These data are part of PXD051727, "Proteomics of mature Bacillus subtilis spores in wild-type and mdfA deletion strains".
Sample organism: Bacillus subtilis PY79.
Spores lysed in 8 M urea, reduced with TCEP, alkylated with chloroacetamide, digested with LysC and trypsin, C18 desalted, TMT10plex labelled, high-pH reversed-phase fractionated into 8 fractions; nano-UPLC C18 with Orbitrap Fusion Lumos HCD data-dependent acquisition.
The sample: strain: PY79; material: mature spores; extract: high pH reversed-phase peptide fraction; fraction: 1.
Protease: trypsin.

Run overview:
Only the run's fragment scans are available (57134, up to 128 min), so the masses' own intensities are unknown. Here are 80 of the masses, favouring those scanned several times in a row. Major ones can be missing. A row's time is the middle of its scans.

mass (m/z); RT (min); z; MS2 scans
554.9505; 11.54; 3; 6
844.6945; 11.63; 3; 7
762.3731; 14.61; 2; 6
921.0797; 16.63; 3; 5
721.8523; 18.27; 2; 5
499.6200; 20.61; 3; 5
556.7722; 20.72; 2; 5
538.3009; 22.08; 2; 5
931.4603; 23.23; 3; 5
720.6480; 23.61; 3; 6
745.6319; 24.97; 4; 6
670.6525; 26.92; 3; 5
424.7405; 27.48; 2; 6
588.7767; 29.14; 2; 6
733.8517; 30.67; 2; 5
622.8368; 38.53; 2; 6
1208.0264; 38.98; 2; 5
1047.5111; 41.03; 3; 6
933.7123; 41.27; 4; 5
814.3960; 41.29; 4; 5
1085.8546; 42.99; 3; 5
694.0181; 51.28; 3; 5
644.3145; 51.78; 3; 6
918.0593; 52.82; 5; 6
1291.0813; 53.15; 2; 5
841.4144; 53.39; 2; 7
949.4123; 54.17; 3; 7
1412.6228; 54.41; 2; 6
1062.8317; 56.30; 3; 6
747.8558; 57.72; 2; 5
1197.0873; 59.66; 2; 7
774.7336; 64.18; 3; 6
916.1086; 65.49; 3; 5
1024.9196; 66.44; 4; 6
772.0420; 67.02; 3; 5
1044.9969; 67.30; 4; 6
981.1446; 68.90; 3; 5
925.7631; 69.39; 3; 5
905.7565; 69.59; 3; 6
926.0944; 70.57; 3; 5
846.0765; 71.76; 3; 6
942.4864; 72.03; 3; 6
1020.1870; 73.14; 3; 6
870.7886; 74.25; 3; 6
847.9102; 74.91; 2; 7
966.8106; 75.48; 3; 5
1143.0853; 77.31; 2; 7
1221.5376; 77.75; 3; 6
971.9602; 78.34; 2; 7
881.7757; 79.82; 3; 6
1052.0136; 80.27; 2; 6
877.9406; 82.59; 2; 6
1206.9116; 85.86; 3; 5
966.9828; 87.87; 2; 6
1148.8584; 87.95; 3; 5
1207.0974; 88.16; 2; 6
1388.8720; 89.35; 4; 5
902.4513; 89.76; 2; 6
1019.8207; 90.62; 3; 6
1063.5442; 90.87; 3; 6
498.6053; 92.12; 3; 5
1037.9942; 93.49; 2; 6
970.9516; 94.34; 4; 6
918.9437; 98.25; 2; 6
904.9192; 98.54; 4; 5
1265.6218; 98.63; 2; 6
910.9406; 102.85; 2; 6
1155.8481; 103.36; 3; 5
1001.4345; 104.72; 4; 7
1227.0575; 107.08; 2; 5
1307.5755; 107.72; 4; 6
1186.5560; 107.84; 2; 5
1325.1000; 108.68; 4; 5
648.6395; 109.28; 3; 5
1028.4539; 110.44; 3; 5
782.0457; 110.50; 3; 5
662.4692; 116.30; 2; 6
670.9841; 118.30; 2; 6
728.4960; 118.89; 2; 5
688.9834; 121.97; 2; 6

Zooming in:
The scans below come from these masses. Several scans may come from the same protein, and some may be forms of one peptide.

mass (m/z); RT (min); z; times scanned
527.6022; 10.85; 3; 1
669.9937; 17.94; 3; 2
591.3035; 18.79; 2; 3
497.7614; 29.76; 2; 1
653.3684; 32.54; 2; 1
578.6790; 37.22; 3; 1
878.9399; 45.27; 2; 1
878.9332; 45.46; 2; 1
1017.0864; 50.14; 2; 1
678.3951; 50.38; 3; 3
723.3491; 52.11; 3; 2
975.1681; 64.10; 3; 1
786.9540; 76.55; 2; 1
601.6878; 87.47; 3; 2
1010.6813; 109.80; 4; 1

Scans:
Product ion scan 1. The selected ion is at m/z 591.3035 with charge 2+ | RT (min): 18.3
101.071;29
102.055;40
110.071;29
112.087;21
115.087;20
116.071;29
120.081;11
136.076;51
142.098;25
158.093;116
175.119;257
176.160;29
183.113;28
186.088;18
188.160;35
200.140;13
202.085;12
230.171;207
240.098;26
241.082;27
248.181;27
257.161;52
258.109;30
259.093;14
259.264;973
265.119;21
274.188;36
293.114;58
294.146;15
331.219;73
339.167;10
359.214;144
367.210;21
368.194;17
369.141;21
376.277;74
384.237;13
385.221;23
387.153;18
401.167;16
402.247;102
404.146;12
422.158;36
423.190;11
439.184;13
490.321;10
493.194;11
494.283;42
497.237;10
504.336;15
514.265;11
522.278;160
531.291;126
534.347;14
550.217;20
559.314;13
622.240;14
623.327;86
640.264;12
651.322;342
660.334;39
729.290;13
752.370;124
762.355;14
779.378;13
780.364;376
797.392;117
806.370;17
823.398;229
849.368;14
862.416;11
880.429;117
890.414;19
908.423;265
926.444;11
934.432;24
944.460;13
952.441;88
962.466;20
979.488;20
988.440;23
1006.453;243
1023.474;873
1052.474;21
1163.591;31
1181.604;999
Fragment assignments: 175.12 is y1 +R; 274.19 is y2 +V; 402.25 is y3 +Q; 531.29 is y4 +E; 660.33 is y5 +E; 823.40 is y6 +Y; 359.21 is b1 +(+229.16)-E; 522.28 is b2 +Y; 651.32 is b3 +E; 780.36 is b4 +E; 908.42 is b5 +Q; 158.09 is y1-NH3; 257.16 is y2-NH3; 384.24 is y3-H2O; 385.22 is y3-NH3; 514.27 is y4-NH3; 806.37 is y6-NH3; 762.36 is b4-H2O; 890.41 is b5-H2O; 331.22 is a1; 494.28 is a2; 623.33 is a3; 752.37 is a4; 880.43 is a5; 1181.60 is parent; 369.14 is int EEQ-H2O; 387.15 is int EEQ; 404.15 is int YEE-H2O; 422.16 is int YEE; 550.22 is int YEEQ; 101.07 is immonium Q; 102.06 is immonium E; 112.09 is immonium R-NH3; 136.08 is immonium Y; 230.17 is cleaved tag
Match: (+229.16)-EYEEQVR, probability 99%

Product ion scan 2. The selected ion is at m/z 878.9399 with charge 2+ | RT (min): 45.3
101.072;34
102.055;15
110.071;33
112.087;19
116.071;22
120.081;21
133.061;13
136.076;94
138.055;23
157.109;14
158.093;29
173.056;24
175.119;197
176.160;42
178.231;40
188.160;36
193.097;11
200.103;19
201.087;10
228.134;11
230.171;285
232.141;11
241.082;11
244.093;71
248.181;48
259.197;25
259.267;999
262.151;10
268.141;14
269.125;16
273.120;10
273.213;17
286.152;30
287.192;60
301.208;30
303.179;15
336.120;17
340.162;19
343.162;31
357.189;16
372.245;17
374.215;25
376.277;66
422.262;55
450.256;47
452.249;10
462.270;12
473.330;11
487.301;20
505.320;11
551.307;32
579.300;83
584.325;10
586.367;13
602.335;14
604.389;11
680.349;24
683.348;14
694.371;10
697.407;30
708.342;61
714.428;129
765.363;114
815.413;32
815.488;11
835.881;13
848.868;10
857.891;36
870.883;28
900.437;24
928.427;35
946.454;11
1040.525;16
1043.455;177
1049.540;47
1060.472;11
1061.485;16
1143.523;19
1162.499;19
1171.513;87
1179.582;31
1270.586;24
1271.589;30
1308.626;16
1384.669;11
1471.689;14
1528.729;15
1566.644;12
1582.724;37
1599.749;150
Fragment assignments: 175.12 is y1 +R; 303.18 is y2 +Q; 374.22 is y3 +A; 487.30 is y4 +I; 586.37 is y5 +V; 714.43 is y6 +Q; 1049.54 is y9 +GYD; 287.19 is b1 +(+229.16)-G; 450.26 is b2 +Y; 579.30 is b3 +E; 708.34 is b4 +E; 765.36 is b5 +G; 928.43 is b6 +Y; 1043.46 is b7 +D; 1171.51 is b8 +Q; 1270.59 is b9 +V; 157.11 is y1-H2O; 158.09 is y1-NH3; 286.15 is y2-NH3; 357.19 is y3-NH3; 697.41 is y6-NH3; 259.20 is a1; 422.26 is a2; 551.31 is a3; 680.35 is a4; 900.44 is a6; 1143.52 is a8; 336.12 is int GYD; 343.16 is int DQV; 101.07 is immonium Q; 102.06 is immonium E; 112.09 is immonium R-NH3; 136.08 is immonium Y; 230.17 is cleaved tag; 1271.59 is b9 13C
Match: (+229.16)-GYEEGYDQVIAQR, probability 99%

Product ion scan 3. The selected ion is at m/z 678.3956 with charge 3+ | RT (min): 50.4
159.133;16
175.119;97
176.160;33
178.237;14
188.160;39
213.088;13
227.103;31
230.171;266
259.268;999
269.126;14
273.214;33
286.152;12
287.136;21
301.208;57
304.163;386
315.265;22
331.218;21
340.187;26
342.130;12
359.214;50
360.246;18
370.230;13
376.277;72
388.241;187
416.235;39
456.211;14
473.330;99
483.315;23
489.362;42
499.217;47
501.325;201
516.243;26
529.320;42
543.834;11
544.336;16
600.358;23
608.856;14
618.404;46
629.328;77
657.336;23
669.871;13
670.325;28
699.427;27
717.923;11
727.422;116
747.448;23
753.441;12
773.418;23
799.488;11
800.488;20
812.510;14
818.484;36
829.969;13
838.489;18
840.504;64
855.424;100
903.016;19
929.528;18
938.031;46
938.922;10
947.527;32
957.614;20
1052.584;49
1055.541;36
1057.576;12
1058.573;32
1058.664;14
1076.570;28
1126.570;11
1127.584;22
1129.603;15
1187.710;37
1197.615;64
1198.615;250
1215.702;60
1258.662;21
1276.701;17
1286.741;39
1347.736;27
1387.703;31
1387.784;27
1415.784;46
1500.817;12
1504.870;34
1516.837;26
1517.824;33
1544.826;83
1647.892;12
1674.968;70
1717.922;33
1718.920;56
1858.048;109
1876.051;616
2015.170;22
Fragment assignments: 376.28 is y1 +K(+229.16); 489.36 is y2 +L; 618.40 is y3 +E; 747.45 is y4 +E; 818.48 is y5 +A; 947.53 is y6 +E; 1076.57 is y7 +E; 1504.87 is y9 +AK(+229.16); 1674.97 is y11 +GI; 359.21 is b1 +(+229.16)-E; 416.24 is b2 +G; 529.32 is b3 +I; 600.36 is b4 +A; 957.61 is b5 +K(+229.16); 543.83 is b6²⁺ +E; 1215.70 is b7 +E; 1286.74 is b8 +A; 1415.78 is b9 +E; 1544.83 is b10 +E; 331.22 is a1; 388.24 is a2; 501.33 is a3; 1187.71 is a7; 1387.78 is a9; 1516.84 is a10; 230.17 is cleaved tag
Match: (+229.16)-EGIAK(+229.16)EEAEELK(+229.16), probability 99%
Likely co-fragmented peptide: (+229.16)-ASIPELPDER/2 at m/z 678.37, with 175.12 is y1; 304.16 is y2; 516.24 is y4; 629.33 is y5; 727.42 is b5; 840.50 is b6; 855.42 is y7; 1052.58 is b8; 1055.54 is y9

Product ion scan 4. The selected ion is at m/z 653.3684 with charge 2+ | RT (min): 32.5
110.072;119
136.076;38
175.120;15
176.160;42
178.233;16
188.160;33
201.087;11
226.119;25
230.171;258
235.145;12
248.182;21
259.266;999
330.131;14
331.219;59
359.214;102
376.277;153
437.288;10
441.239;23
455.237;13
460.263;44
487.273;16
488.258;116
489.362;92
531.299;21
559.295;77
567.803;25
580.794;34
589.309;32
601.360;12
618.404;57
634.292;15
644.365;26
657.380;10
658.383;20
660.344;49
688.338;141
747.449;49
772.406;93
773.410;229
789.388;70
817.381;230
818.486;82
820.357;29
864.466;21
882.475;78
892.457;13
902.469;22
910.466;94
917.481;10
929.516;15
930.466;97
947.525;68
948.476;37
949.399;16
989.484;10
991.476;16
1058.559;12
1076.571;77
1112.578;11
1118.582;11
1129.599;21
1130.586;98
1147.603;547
Compared with scan 3, this peptide measures about 727.44 Da lighter. Recurring here: scan 3's b1, y1, y2, y3, y4, y5 and y6. Moved by the same mass: scan 3's b7 to 488.26 (b2 here), b8 to 559.30 (b3 here), b9 to 688.34 (b4 here), b10 to 817.38 (b5 here).
Fragment assignments: 376.28 is y1 +K(+229.16); 489.36 is y2 +L; 618.40 is y3 +E; 747.45 is y4 +E; 818.49 is y5 +A; 947.53 is y6 +E; 359.21 is b1 +(+229.16)-E; 488.26 is b2 +E; 559.30 is b3 +A; 688.34 is b4 +E; 817.38 is b5 +E; 930.47 is b6 +L; 929.52 is y6-H2O; 331.22 is a1; 460.26 is a2; 531.30 is a3; 660.34 is a4; 789.39 is a5; 902.47 is a6; 644.37 is parent-H2O²⁺; 330.13 is int EAE; 230.17 is cleaved tag
Match: (+229.16)-EEAEELK(+229.16), probability 99%

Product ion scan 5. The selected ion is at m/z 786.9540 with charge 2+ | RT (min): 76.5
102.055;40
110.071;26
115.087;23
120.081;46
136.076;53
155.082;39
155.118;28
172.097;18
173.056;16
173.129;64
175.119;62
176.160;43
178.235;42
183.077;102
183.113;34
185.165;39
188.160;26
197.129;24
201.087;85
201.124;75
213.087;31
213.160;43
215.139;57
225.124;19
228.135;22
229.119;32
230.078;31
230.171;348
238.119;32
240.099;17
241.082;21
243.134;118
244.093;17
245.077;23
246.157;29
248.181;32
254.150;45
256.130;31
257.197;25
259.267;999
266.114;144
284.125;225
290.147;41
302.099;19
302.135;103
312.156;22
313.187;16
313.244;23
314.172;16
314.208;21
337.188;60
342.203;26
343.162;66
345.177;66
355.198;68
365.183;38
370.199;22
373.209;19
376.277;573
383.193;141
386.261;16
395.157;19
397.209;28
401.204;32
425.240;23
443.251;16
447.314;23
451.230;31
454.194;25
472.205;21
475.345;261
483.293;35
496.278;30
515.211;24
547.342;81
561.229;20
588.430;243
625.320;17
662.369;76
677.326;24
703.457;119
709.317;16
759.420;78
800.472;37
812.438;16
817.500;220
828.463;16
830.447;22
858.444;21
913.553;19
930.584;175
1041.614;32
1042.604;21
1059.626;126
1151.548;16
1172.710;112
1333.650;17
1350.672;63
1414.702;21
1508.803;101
Fragment assignments: 376.28 is y1 +K(+229.16); 475.35 is y2 +V; 588.43 is y3 +L; 703.46 is y4 +D; 817.50 is y5 +N; 930.58 is y6 +L; 1059.63 is y7 +E; 1172.71 is y8 +L; 201.09 is b2 +EA; 302.14 is b3 +T; 401.20 is b4 +V; 800.47 is y5-NH3; 913.55 is y6-NH3; 1041.61 is y7-H2O; 1042.60 is y7-NH3; 183.08 is b2-H2O; 284.13 is b3-H2O; 383.19 is b4-H2O; 496.28 is b5-H2O; 625.32 is b6-H2O; 102.06 is a1; 373.21 is a4; 314.21 is int TVL; 342.20 is int VLE; 343.16 is int LND; 443.25 is int TVLE; 472.21 is int ELND; 230.17 is cleaved tag
Match: EATVLELNDLVK(+229.16), probability 99%

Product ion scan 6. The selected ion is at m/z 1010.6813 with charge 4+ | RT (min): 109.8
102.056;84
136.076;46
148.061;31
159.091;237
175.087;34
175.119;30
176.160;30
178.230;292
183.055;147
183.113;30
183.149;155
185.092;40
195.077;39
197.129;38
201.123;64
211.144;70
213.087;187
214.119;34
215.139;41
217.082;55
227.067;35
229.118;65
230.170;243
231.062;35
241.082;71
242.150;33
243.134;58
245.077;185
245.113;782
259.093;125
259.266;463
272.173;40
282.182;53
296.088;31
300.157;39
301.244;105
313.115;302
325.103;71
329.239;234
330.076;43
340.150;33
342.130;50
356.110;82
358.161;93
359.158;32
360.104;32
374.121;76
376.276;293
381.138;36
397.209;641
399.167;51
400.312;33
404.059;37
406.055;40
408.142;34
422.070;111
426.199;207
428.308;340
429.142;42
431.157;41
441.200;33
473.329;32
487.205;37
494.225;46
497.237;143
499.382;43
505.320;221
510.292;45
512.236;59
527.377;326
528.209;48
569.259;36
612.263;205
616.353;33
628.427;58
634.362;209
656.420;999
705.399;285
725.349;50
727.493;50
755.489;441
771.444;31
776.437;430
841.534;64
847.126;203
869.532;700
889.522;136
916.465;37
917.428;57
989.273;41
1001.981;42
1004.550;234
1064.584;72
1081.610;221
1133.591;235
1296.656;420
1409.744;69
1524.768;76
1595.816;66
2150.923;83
Fragment assignments: none made
Match: unassigned

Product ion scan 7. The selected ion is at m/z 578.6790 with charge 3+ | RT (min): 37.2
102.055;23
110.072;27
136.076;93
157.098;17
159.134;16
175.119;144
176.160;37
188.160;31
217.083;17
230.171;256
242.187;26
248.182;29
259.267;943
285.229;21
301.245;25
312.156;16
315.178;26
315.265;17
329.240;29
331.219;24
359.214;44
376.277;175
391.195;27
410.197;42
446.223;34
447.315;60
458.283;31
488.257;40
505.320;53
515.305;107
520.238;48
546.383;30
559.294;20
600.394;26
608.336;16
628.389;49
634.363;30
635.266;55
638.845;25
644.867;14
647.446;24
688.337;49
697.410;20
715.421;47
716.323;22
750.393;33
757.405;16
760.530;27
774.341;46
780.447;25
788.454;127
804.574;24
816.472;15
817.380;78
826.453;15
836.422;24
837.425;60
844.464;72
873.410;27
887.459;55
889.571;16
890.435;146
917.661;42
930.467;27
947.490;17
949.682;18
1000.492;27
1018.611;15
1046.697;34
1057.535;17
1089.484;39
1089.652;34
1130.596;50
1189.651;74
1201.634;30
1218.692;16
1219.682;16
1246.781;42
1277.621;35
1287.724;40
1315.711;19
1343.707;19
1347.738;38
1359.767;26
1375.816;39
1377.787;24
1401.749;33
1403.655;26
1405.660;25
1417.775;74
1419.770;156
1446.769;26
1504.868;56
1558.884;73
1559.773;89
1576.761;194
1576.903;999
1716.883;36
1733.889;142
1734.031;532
Relative to scan 4, the neutral mass is about 428.29 Da heavier. The peaks in common include scan 4's b1, b2, b3, b4, b5, b6 and y1. Moved by the same mass: scan 4's y2 to 917.66 (y4 here), y3 to 1046.70 (y5 here), y5 to 1246.78 (y7 here), y6 to 1375.82 (y8 here).
Fragment assignments: 376.28 is y1 +K(+229.16); 447.32 is y2 +A; 804.57 is y3 +K(+229.16); 917.66 is y4 +L; 1046.70 is y5 +E; 1246.78 is y7 +AE; 1375.82 is y8 +E; 359.21 is b1 +(+229.16)-E; 488.26 is b2 +E; 559.29 is b3 +A; 688.34 is b4 +E; 817.38 is b5 +E; 930.47 is b6 +L; 1287.72 is b7 +K(+229.16); 331.22 is a1; 1734.03 is parent; 102.06 is immonium E; 230.17 is cleaved tag
Match: (+229.16)-EEAEELK(+229.16)AK(+229.16), probability 90%
Likely co-fragmented peptide: (+229.16)-VEGISEVRDETDR/3 at m/z 578.63, with 175.12 is y1; 391.20 is y3; 458.28 is b2; 515.31 is b3; 520.24 is y4; 628.39 is b4; 635.27 is y5; 715.42 is b5; 844.46 is b6; 890.44 is y7; 1343.71 is b10; 1405.66 is y12; 1559.77 is b12

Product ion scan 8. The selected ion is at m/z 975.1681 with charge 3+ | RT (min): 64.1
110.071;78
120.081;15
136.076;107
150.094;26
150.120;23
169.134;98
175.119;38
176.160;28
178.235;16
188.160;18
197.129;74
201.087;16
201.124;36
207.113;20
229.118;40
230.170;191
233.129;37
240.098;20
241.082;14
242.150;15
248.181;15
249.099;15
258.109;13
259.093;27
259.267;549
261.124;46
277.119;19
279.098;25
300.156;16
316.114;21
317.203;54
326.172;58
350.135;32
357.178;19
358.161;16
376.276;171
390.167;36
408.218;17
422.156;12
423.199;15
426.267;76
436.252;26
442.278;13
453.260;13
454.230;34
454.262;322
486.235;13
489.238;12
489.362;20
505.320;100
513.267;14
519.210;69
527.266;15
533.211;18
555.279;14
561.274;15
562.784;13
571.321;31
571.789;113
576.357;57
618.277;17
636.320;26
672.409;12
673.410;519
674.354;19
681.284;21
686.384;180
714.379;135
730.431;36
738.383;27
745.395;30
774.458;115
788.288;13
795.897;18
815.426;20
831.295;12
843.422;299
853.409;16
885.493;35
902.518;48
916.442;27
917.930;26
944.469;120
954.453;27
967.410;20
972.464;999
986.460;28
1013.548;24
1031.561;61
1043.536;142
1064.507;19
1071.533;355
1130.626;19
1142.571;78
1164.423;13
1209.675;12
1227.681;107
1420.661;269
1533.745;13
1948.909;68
Fragment assignments: 376.28 is y1 +K(+229.16); 505.32 is y2 +E; 576.36 is y3 +A; 673.41 is y4 +P; 774.46 is y5 +T; 902.52 is y6 +Q; 1031.56 is y7 +E; 1130.63 is y8 +V; 1227.68 is y9 +P; 317.20 is b1 +(+229.16)-S; 454.26 is b2 +H; 714.38 is b4 +PY; 843.42 is b5 +E; 972.46 is b6 +E; 1071.53 is b7 +V; 1142.57 is b8 +A; 571.79 is b8²⁺; 1420.66 is b10 +YD; 1533.75 is b11 +I; 885.49 is y6-NH3; 1013.55 is y7-H2O; 1209.68 is y9-H2O; 436.25 is b2-H2O; 954.45 is b6-H2O; 527.27 is b7-H2O²⁺; 562.78 is b8-H2O²⁺; 426.27 is a2; 686.38 is a4; 815.43 is a5; 944.47 is a6; 1043.54 is a7; 169.13 is int PV-CO; 197.13 is int PV; 201.09 is int AE; 201.12 is int EV-CO; 229.12 is int EV; 233.13 is int PY-CO; 240.10 is int EQ-H2O; 241.08 is int EE-H2O; 258.11 is int EQ; 259.09 is int EE; 261.12 is int PY; 279.10 is int YD; 300.16 is int EVA; 326.17 is int PVE; 350.14 is int AYD; 357.18 is int VEQ; 358.16 is int EEV; 390.17 is int PYE; 422.16 is int YEE; 454.23 is int PVEQ; 489.24 is int DIYP; 519.21 is int PYEE; 555.28 is int PVEQT; 618.28 is int PYEEV; 110.07 is immonium H; 136.08 is immonium Y; 230.17 is cleaved tag
Match: (+229.16)-SHPYEEVAYDIYPVEQTPAEK(+229.16), probability 90%

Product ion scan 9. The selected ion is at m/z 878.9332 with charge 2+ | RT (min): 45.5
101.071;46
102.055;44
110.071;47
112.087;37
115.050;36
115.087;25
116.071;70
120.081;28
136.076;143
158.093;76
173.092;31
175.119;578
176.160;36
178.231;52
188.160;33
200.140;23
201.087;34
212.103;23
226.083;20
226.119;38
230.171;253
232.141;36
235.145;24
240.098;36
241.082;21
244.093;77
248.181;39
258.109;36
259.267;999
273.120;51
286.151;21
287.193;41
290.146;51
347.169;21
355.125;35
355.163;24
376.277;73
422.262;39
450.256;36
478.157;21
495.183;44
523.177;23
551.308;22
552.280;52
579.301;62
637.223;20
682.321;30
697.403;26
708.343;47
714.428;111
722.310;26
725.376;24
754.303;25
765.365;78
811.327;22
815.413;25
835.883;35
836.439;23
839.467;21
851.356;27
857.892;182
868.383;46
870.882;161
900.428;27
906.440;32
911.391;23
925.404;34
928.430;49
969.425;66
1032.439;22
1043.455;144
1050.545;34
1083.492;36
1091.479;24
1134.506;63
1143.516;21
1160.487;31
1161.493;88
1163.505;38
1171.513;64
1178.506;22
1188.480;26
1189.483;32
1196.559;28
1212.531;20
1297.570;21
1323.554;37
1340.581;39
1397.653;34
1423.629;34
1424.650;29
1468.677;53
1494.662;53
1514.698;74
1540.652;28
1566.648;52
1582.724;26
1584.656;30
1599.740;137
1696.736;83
The same precursor as scan 2 and at about the same time. Shared peaks include scan 2's b3, b4, b5, b6, b7, b8, y1 and y6.
Fragment assignments: 175.12 is y1 +R; 714.43 is y6; 287.19 is b1 +(+229.16)-G; 450.26 is b2 +Y; 579.30 is b3 +E; 708.34 is b4 +E; 765.37 is b5 +G; 928.43 is b6 +Y; 1043.46 is b7 +D; 1171.51 is b8 +Q; 158.09 is y1-NH3; 286.15 is y2-NH3; 697.40 is y6-NH3; 422.26 is a2; 551.31 is a3; 900.43 is a6; 1143.52 is a8; 101.07 is immonium Q; 102.06 is immonium E; 112.09 is immonium R-NH3; 136.08 is immonium Y; 230.17 is cleaved tag
Match: (+229.16)-GYEEGYDQVIAQR, probability 90%

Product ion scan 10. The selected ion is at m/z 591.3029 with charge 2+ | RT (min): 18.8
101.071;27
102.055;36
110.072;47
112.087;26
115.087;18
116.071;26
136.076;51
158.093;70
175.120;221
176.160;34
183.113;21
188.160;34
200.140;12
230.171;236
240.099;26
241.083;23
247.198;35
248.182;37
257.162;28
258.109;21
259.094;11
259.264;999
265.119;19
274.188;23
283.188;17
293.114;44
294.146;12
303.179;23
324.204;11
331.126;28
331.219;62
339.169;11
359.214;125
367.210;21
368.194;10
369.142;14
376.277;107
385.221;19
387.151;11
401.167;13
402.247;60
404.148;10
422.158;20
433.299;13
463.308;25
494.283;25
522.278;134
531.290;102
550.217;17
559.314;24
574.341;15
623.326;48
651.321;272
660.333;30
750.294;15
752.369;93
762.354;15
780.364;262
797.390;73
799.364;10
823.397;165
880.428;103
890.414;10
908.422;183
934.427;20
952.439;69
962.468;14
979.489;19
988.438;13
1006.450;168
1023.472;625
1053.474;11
Same precursor as scan 1. Shared peaks include scan 1's b4, b5, y1, y2, y3, y4, y5 and y6.
Fragment assignments: 175.12 is y1 +R; 274.19 is y2 +V; 402.25 is y3 +Q; 531.29 is y4 +E; 660.33 is y5 +E; 823.40 is y6 +Y; 359.21 is b1 +(+229.16)-E; 522.28 is b2 +Y; 651.32 is b3 +E; 780.36 is b4 +E; 908.42 is b5 +Q; 158.09 is y1-NH3; 257.16 is y2-NH3; 385.22 is y3-NH3; 762.35 is b4-H2O; 890.41 is b5-H2O; 331.22 is a1; 494.28 is a2; 623.33 is a3; 752.37 is a4; 880.43 is a5; 369.14 is int EEQ-H2O; 387.15 is int EEQ; 404.15 is int YEE-H2O; 422.16 is int YEE; 550.22 is int YEEQ; 101.07 is immonium Q; 102.06 is immonium E; 112.09 is immonium R-NH3; 136.08 is immonium Y; 230.17 is cleaved tag
Match: (+229.16)-EYEEQVR, probability 99%

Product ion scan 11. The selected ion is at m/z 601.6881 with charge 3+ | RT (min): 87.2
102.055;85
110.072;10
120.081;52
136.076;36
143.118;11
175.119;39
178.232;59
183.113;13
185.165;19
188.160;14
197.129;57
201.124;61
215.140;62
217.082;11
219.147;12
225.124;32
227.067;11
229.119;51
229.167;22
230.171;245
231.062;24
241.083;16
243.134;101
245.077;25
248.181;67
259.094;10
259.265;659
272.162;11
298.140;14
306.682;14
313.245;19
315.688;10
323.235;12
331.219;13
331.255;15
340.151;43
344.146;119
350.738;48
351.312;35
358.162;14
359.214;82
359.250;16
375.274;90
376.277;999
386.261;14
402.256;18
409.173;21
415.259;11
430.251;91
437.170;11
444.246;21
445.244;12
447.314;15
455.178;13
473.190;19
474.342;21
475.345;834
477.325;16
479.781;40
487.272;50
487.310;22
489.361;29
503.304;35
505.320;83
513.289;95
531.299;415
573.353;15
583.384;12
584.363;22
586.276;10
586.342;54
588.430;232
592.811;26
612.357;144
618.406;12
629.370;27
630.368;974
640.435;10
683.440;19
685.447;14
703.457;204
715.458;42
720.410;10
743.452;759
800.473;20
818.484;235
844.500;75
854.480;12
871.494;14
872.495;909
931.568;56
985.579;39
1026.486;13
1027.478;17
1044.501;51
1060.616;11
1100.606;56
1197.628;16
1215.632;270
Compared with scan 5, this peptide measures about 230.15 Da heavier. Recurring here: that scan's y1, y2, y3 and y4.
Fragment assignments: 376.28 is y1 +K(+229.16); 475.35 is y2 +V; 588.43 is y3 +L; 703.46 is y4 +D; 818.48 is y5 +N(+0.98); 931.57 is y6 +L; 1060.62 is y7 +E; 359.21 is b1 +(+229.16)-E; 430.25 is b2 +A; 531.30 is b3 +T; 630.37 is b4 +V; 743.45 is b5 +L; 872.50 is b6 +E; 985.58 is b7 +L; 1100.61 is b8 +N(+0.98); 1215.63 is b9 +D; 359.25 is y1-NH3; 685.45 is y4-H2O; 800.47 is y5-H2O; 513.29 is b3-H2O; 612.36 is b4-H2O; 854.48 is b6-H2O; 1197.63 is b9-H2O; 331.22 is a1; 402.26 is a2; 503.30 is a3; 715.46 is a5; 844.50 is a6; 183.11 is int TV-H2O; 201.12 is int TV; 215.14 is int LE-CO; 225.12 is int LE-H2O; 229.12 is int LN(+0.98); 231.06 is int N(+0.98)D; 243.13 is int LE; 272.16 is int ATV; 340.15 is int ELN(+0.98)-H2O; 344.15 is int LN(+0.98)D; 358.16 is int ELN(+0.98); 473.19 is int ELN(+0.98)D; 102.06 is immonium E; 230.17 is cleaved tag
Match: (+229.16)-EATVLELN(+0.98)DLVK(+229.16), probability 99%

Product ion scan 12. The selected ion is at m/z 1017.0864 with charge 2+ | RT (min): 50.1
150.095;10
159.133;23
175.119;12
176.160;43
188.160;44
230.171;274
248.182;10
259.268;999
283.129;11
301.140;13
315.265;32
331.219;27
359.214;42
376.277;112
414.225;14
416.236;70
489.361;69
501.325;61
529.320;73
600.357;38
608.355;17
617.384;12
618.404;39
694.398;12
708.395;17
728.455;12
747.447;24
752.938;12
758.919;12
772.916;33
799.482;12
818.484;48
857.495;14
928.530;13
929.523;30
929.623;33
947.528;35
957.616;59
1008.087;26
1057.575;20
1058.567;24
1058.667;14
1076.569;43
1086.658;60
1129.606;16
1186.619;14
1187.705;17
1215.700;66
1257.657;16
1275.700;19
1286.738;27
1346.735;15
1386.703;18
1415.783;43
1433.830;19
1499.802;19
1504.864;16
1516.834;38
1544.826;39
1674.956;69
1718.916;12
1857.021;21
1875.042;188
Same neutral mass as scan 3, in a different charge state and at about the same time. Shared peaks include that scan's y1, y2, y3, y4, y5, y6, y7 and y9.
Fragment assignments: 376.28 is y1 +K(+229.16); 489.36 is y2 +L; 618.40 is y3 +E; 747.45 is y4 +E; 818.48 is y5 +A; 947.53 is y6 +E; 1076.57 is y7 +E; 1433.83 is y8 +K(+229.16); 1504.86 is y9 +A; 752.94 is y9²⁺; 359.21 is b1 +(+229.16)-E; 416.24 is b2 +G; 529.32 is b3 +I; 600.36 is b4 +A; 957.62 is b5 +K(+229.16); 1086.66 is b6 +E; 1215.70 is b7 +E; 608.36 is b7²⁺; 1286.74 is b8 +A; 1415.78 is b9 +E; 708.40 is b9²⁺; 1544.83 is b10 +E; 772.92 is b10²⁺; 929.52 is y6-H2O; 1058.57 is y7-H2O; 331.22 is a1; 501.33 is a3; 929.62 is a5; 1058.67 is a6; 1187.71 is a7; 1516.83 is a10; 1008.09 is parent-H2O²⁺; 230.17 is cleaved tag
Match: (+229.16)-EGIAK(+229.16)EEAEELK(+229.16), probability 99%

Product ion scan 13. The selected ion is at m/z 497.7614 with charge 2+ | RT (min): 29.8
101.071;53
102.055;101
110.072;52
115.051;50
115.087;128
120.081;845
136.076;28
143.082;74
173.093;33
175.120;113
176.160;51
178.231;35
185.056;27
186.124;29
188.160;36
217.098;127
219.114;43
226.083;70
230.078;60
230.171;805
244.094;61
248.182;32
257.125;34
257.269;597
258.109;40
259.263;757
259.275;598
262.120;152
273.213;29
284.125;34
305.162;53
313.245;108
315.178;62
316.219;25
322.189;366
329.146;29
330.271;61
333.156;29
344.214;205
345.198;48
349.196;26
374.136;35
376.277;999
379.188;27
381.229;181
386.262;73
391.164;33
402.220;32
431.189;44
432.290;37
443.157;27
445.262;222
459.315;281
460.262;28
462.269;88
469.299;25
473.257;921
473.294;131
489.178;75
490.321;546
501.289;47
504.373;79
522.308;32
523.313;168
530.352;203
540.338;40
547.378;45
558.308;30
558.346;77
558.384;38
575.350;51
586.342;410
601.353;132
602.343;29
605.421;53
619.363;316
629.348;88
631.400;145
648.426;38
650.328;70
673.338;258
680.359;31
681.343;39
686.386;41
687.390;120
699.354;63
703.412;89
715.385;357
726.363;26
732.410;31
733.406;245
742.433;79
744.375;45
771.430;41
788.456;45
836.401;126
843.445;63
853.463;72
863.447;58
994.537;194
Fragment assignments: 175.12 is y1 +R; 322.19 is y2 +F; 650.33 is y6; 345.20 is b1 +(+229.16)-D; 402.22 is b2 +G; 501.29 is b3 +V; 558.31 is b4 +G; 673.34 is b5 +D; 305.16 is y2-NH3; 473.29 is a3; 120.08 is immonium F; 230.17 is cleaved tag
Match: (+229.16)-DGVGDFR, probability 90%

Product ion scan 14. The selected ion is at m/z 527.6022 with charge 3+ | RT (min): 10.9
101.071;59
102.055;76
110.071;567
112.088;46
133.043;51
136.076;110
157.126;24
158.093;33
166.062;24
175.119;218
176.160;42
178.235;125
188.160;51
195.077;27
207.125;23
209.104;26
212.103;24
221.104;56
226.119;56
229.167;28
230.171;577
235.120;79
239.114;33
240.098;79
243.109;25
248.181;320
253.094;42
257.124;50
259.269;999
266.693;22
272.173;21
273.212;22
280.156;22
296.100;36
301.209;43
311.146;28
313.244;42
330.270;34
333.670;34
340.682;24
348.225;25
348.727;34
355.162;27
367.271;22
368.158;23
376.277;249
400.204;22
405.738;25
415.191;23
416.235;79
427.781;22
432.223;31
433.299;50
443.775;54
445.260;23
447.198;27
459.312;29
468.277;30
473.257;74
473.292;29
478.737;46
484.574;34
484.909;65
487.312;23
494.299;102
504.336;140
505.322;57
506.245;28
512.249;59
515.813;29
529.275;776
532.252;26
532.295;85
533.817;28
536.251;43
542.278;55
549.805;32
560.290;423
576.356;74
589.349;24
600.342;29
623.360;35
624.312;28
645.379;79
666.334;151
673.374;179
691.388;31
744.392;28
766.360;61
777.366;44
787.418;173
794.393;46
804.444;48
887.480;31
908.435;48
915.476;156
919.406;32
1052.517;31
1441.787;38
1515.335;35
Fragment assignments: 175.12 is y1 +R; 432.22 is y3 +QE; 529.28 is y4 +P; 666.33 is y5 +H; 333.67 is y5²⁺; 794.39 is y6 +Q; 908.44 is y7 +N; 301.21 is b1 +(+229.16)-A; 416.24 is b2 +D; 473.26 is b3 +G; 560.29 is b4 +S; 673.37 is b5 +I; 787.42 is b6 +N; 915.48 is b7 +Q; 158.09 is y1-NH3; 415.19 is y3-NH3; 512.25 is y4-NH3; 777.37 is y6-NH3; 542.28 is b4-H2O; 273.21 is a1; 445.26 is a3; 532.30 is a4; 645.38 is a5; 887.48 is a7; 355.16 is int PQE; 101.07 is immonium Q; 102.06 is immonium E; 110.07 is immonium H; 112.09 is immonium R-NH3; 230.17 is cleaved tag
Match: (+229.16)-ADGSINQHPQER, probability 99%

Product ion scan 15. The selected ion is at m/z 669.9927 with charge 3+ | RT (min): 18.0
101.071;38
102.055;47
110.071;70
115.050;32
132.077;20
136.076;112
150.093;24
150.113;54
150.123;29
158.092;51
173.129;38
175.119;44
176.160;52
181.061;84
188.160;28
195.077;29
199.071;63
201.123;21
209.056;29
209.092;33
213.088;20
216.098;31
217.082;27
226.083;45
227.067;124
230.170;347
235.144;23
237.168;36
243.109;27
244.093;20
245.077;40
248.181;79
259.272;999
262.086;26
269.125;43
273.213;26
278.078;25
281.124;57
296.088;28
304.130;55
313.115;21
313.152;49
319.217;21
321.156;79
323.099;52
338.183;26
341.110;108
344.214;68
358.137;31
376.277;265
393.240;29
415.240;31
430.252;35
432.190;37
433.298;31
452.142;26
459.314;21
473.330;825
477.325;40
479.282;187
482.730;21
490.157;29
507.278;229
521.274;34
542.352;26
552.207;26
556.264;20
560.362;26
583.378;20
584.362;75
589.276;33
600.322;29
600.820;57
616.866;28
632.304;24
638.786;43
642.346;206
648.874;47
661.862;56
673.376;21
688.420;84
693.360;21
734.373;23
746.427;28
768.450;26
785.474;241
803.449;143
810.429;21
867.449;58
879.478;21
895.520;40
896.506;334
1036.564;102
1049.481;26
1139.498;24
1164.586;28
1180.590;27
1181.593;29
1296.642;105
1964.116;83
Fragment assignments: none made
Match: not identified

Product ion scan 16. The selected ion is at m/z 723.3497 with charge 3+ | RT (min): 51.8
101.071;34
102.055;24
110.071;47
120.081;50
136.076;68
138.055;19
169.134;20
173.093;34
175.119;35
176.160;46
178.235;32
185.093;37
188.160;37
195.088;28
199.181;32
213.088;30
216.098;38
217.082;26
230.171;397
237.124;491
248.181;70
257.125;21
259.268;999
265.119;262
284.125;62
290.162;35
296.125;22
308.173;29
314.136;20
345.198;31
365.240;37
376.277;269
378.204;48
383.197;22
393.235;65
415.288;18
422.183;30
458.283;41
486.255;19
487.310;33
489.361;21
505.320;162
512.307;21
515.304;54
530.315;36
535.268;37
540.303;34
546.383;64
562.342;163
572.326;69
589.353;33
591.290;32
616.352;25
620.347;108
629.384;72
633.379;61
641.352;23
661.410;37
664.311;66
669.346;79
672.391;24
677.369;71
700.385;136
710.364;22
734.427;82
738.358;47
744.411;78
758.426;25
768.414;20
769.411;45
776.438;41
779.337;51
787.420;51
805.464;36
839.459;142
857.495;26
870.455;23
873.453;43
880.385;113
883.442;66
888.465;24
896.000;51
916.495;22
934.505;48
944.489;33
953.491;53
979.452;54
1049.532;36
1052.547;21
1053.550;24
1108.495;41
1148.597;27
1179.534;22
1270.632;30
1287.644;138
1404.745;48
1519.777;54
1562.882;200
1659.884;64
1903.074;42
Fragment assignments: 175.12 is y1 +R; 422.18 is y3 +C(+57.02)S; 535.27 is y4 +I; 664.31 is y5 +E; 779.34 is y6 +D; 880.39 is y7 +T; 979.45 is y8 +V; 1108.50 is y9 +E; 1179.53 is y10 +A; 345.20 is b1 +(+229.16)-D; 458.28 is b2 +I; 515.30 is b3 +G; 572.33 is b4 +G; 700.39 is b5 +Q; 787.42 is b6 +S; 888.47 is b7 +T; 769.41 is b6-H2O; 870.46 is b7-H2O; 487.31 is a3; 672.39 is a5; 101.07 is immonium Q; 102.06 is immonium E; 230.17 is cleaved tag
Match: (+229.16)-DIGGQSTTAEVTDEIC(+57.02)SR, probability 90%

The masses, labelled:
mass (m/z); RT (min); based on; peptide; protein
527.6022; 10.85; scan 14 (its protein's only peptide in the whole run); (+229.16)-ADGSINQHPQER; sspK (rests on one peptide)
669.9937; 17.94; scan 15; no label; -
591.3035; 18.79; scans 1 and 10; (+229.16)-EYEEQVR; yqfO
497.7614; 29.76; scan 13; (+229.16)-DGVGDFR; csbB
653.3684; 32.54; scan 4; (+229.16)-EEAEELK(+229.16); rplL
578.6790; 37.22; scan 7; (+229.16)-EEAEELK(+229.16)AK(+229.16); rplL
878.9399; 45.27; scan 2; (+229.16)-GYEEGYDQVIAQR; csbB
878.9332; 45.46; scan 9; (+229.16)-GYEEGYDQVIAQR; csbB
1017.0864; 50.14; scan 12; (+229.16)-EGIAK(+229.16)EEAEELK(+229.16); rplL
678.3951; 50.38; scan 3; (+229.16)-EGIAK(+229.16)EEAEELK(+229.16); rplL
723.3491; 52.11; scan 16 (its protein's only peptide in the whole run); (+229.16)-DIGGQSTTAEVTDEIC(+57.02)SR; ycsA (rests on one peptide)
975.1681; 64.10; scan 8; (+229.16)-SHPYEEVAYDIYPVEQTPAEK(+229.16); yqfO
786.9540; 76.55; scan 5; EATVLELNDLVK(+229.16); rplL
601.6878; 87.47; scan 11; (+229.16)-EATVLELN(+0.98)DLVK(+229.16); rplL
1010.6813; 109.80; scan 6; no label; -

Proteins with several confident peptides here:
- Scans 1, 8 and 10: 2 peptides of GTP cyclohydrolase 1 type 2 homolog (yqfO, P54472). These scans cover residues 147-153 and 223-243 of its 373 residues.
- Scans 2, 9 and 13: 2 peptides of Putative glycosyltransferase CsbB (csbB, Q45539). These scans cover residues 111-123 and 153-159 of its 329 residues.
- Scans 3, 4, 5, 7, 11 and 12: 4 peptides of Large ribosomal subunit protein bL12 (rplL, P02394). These scans cover residues 14-25 and 99-112 of its 123 residues.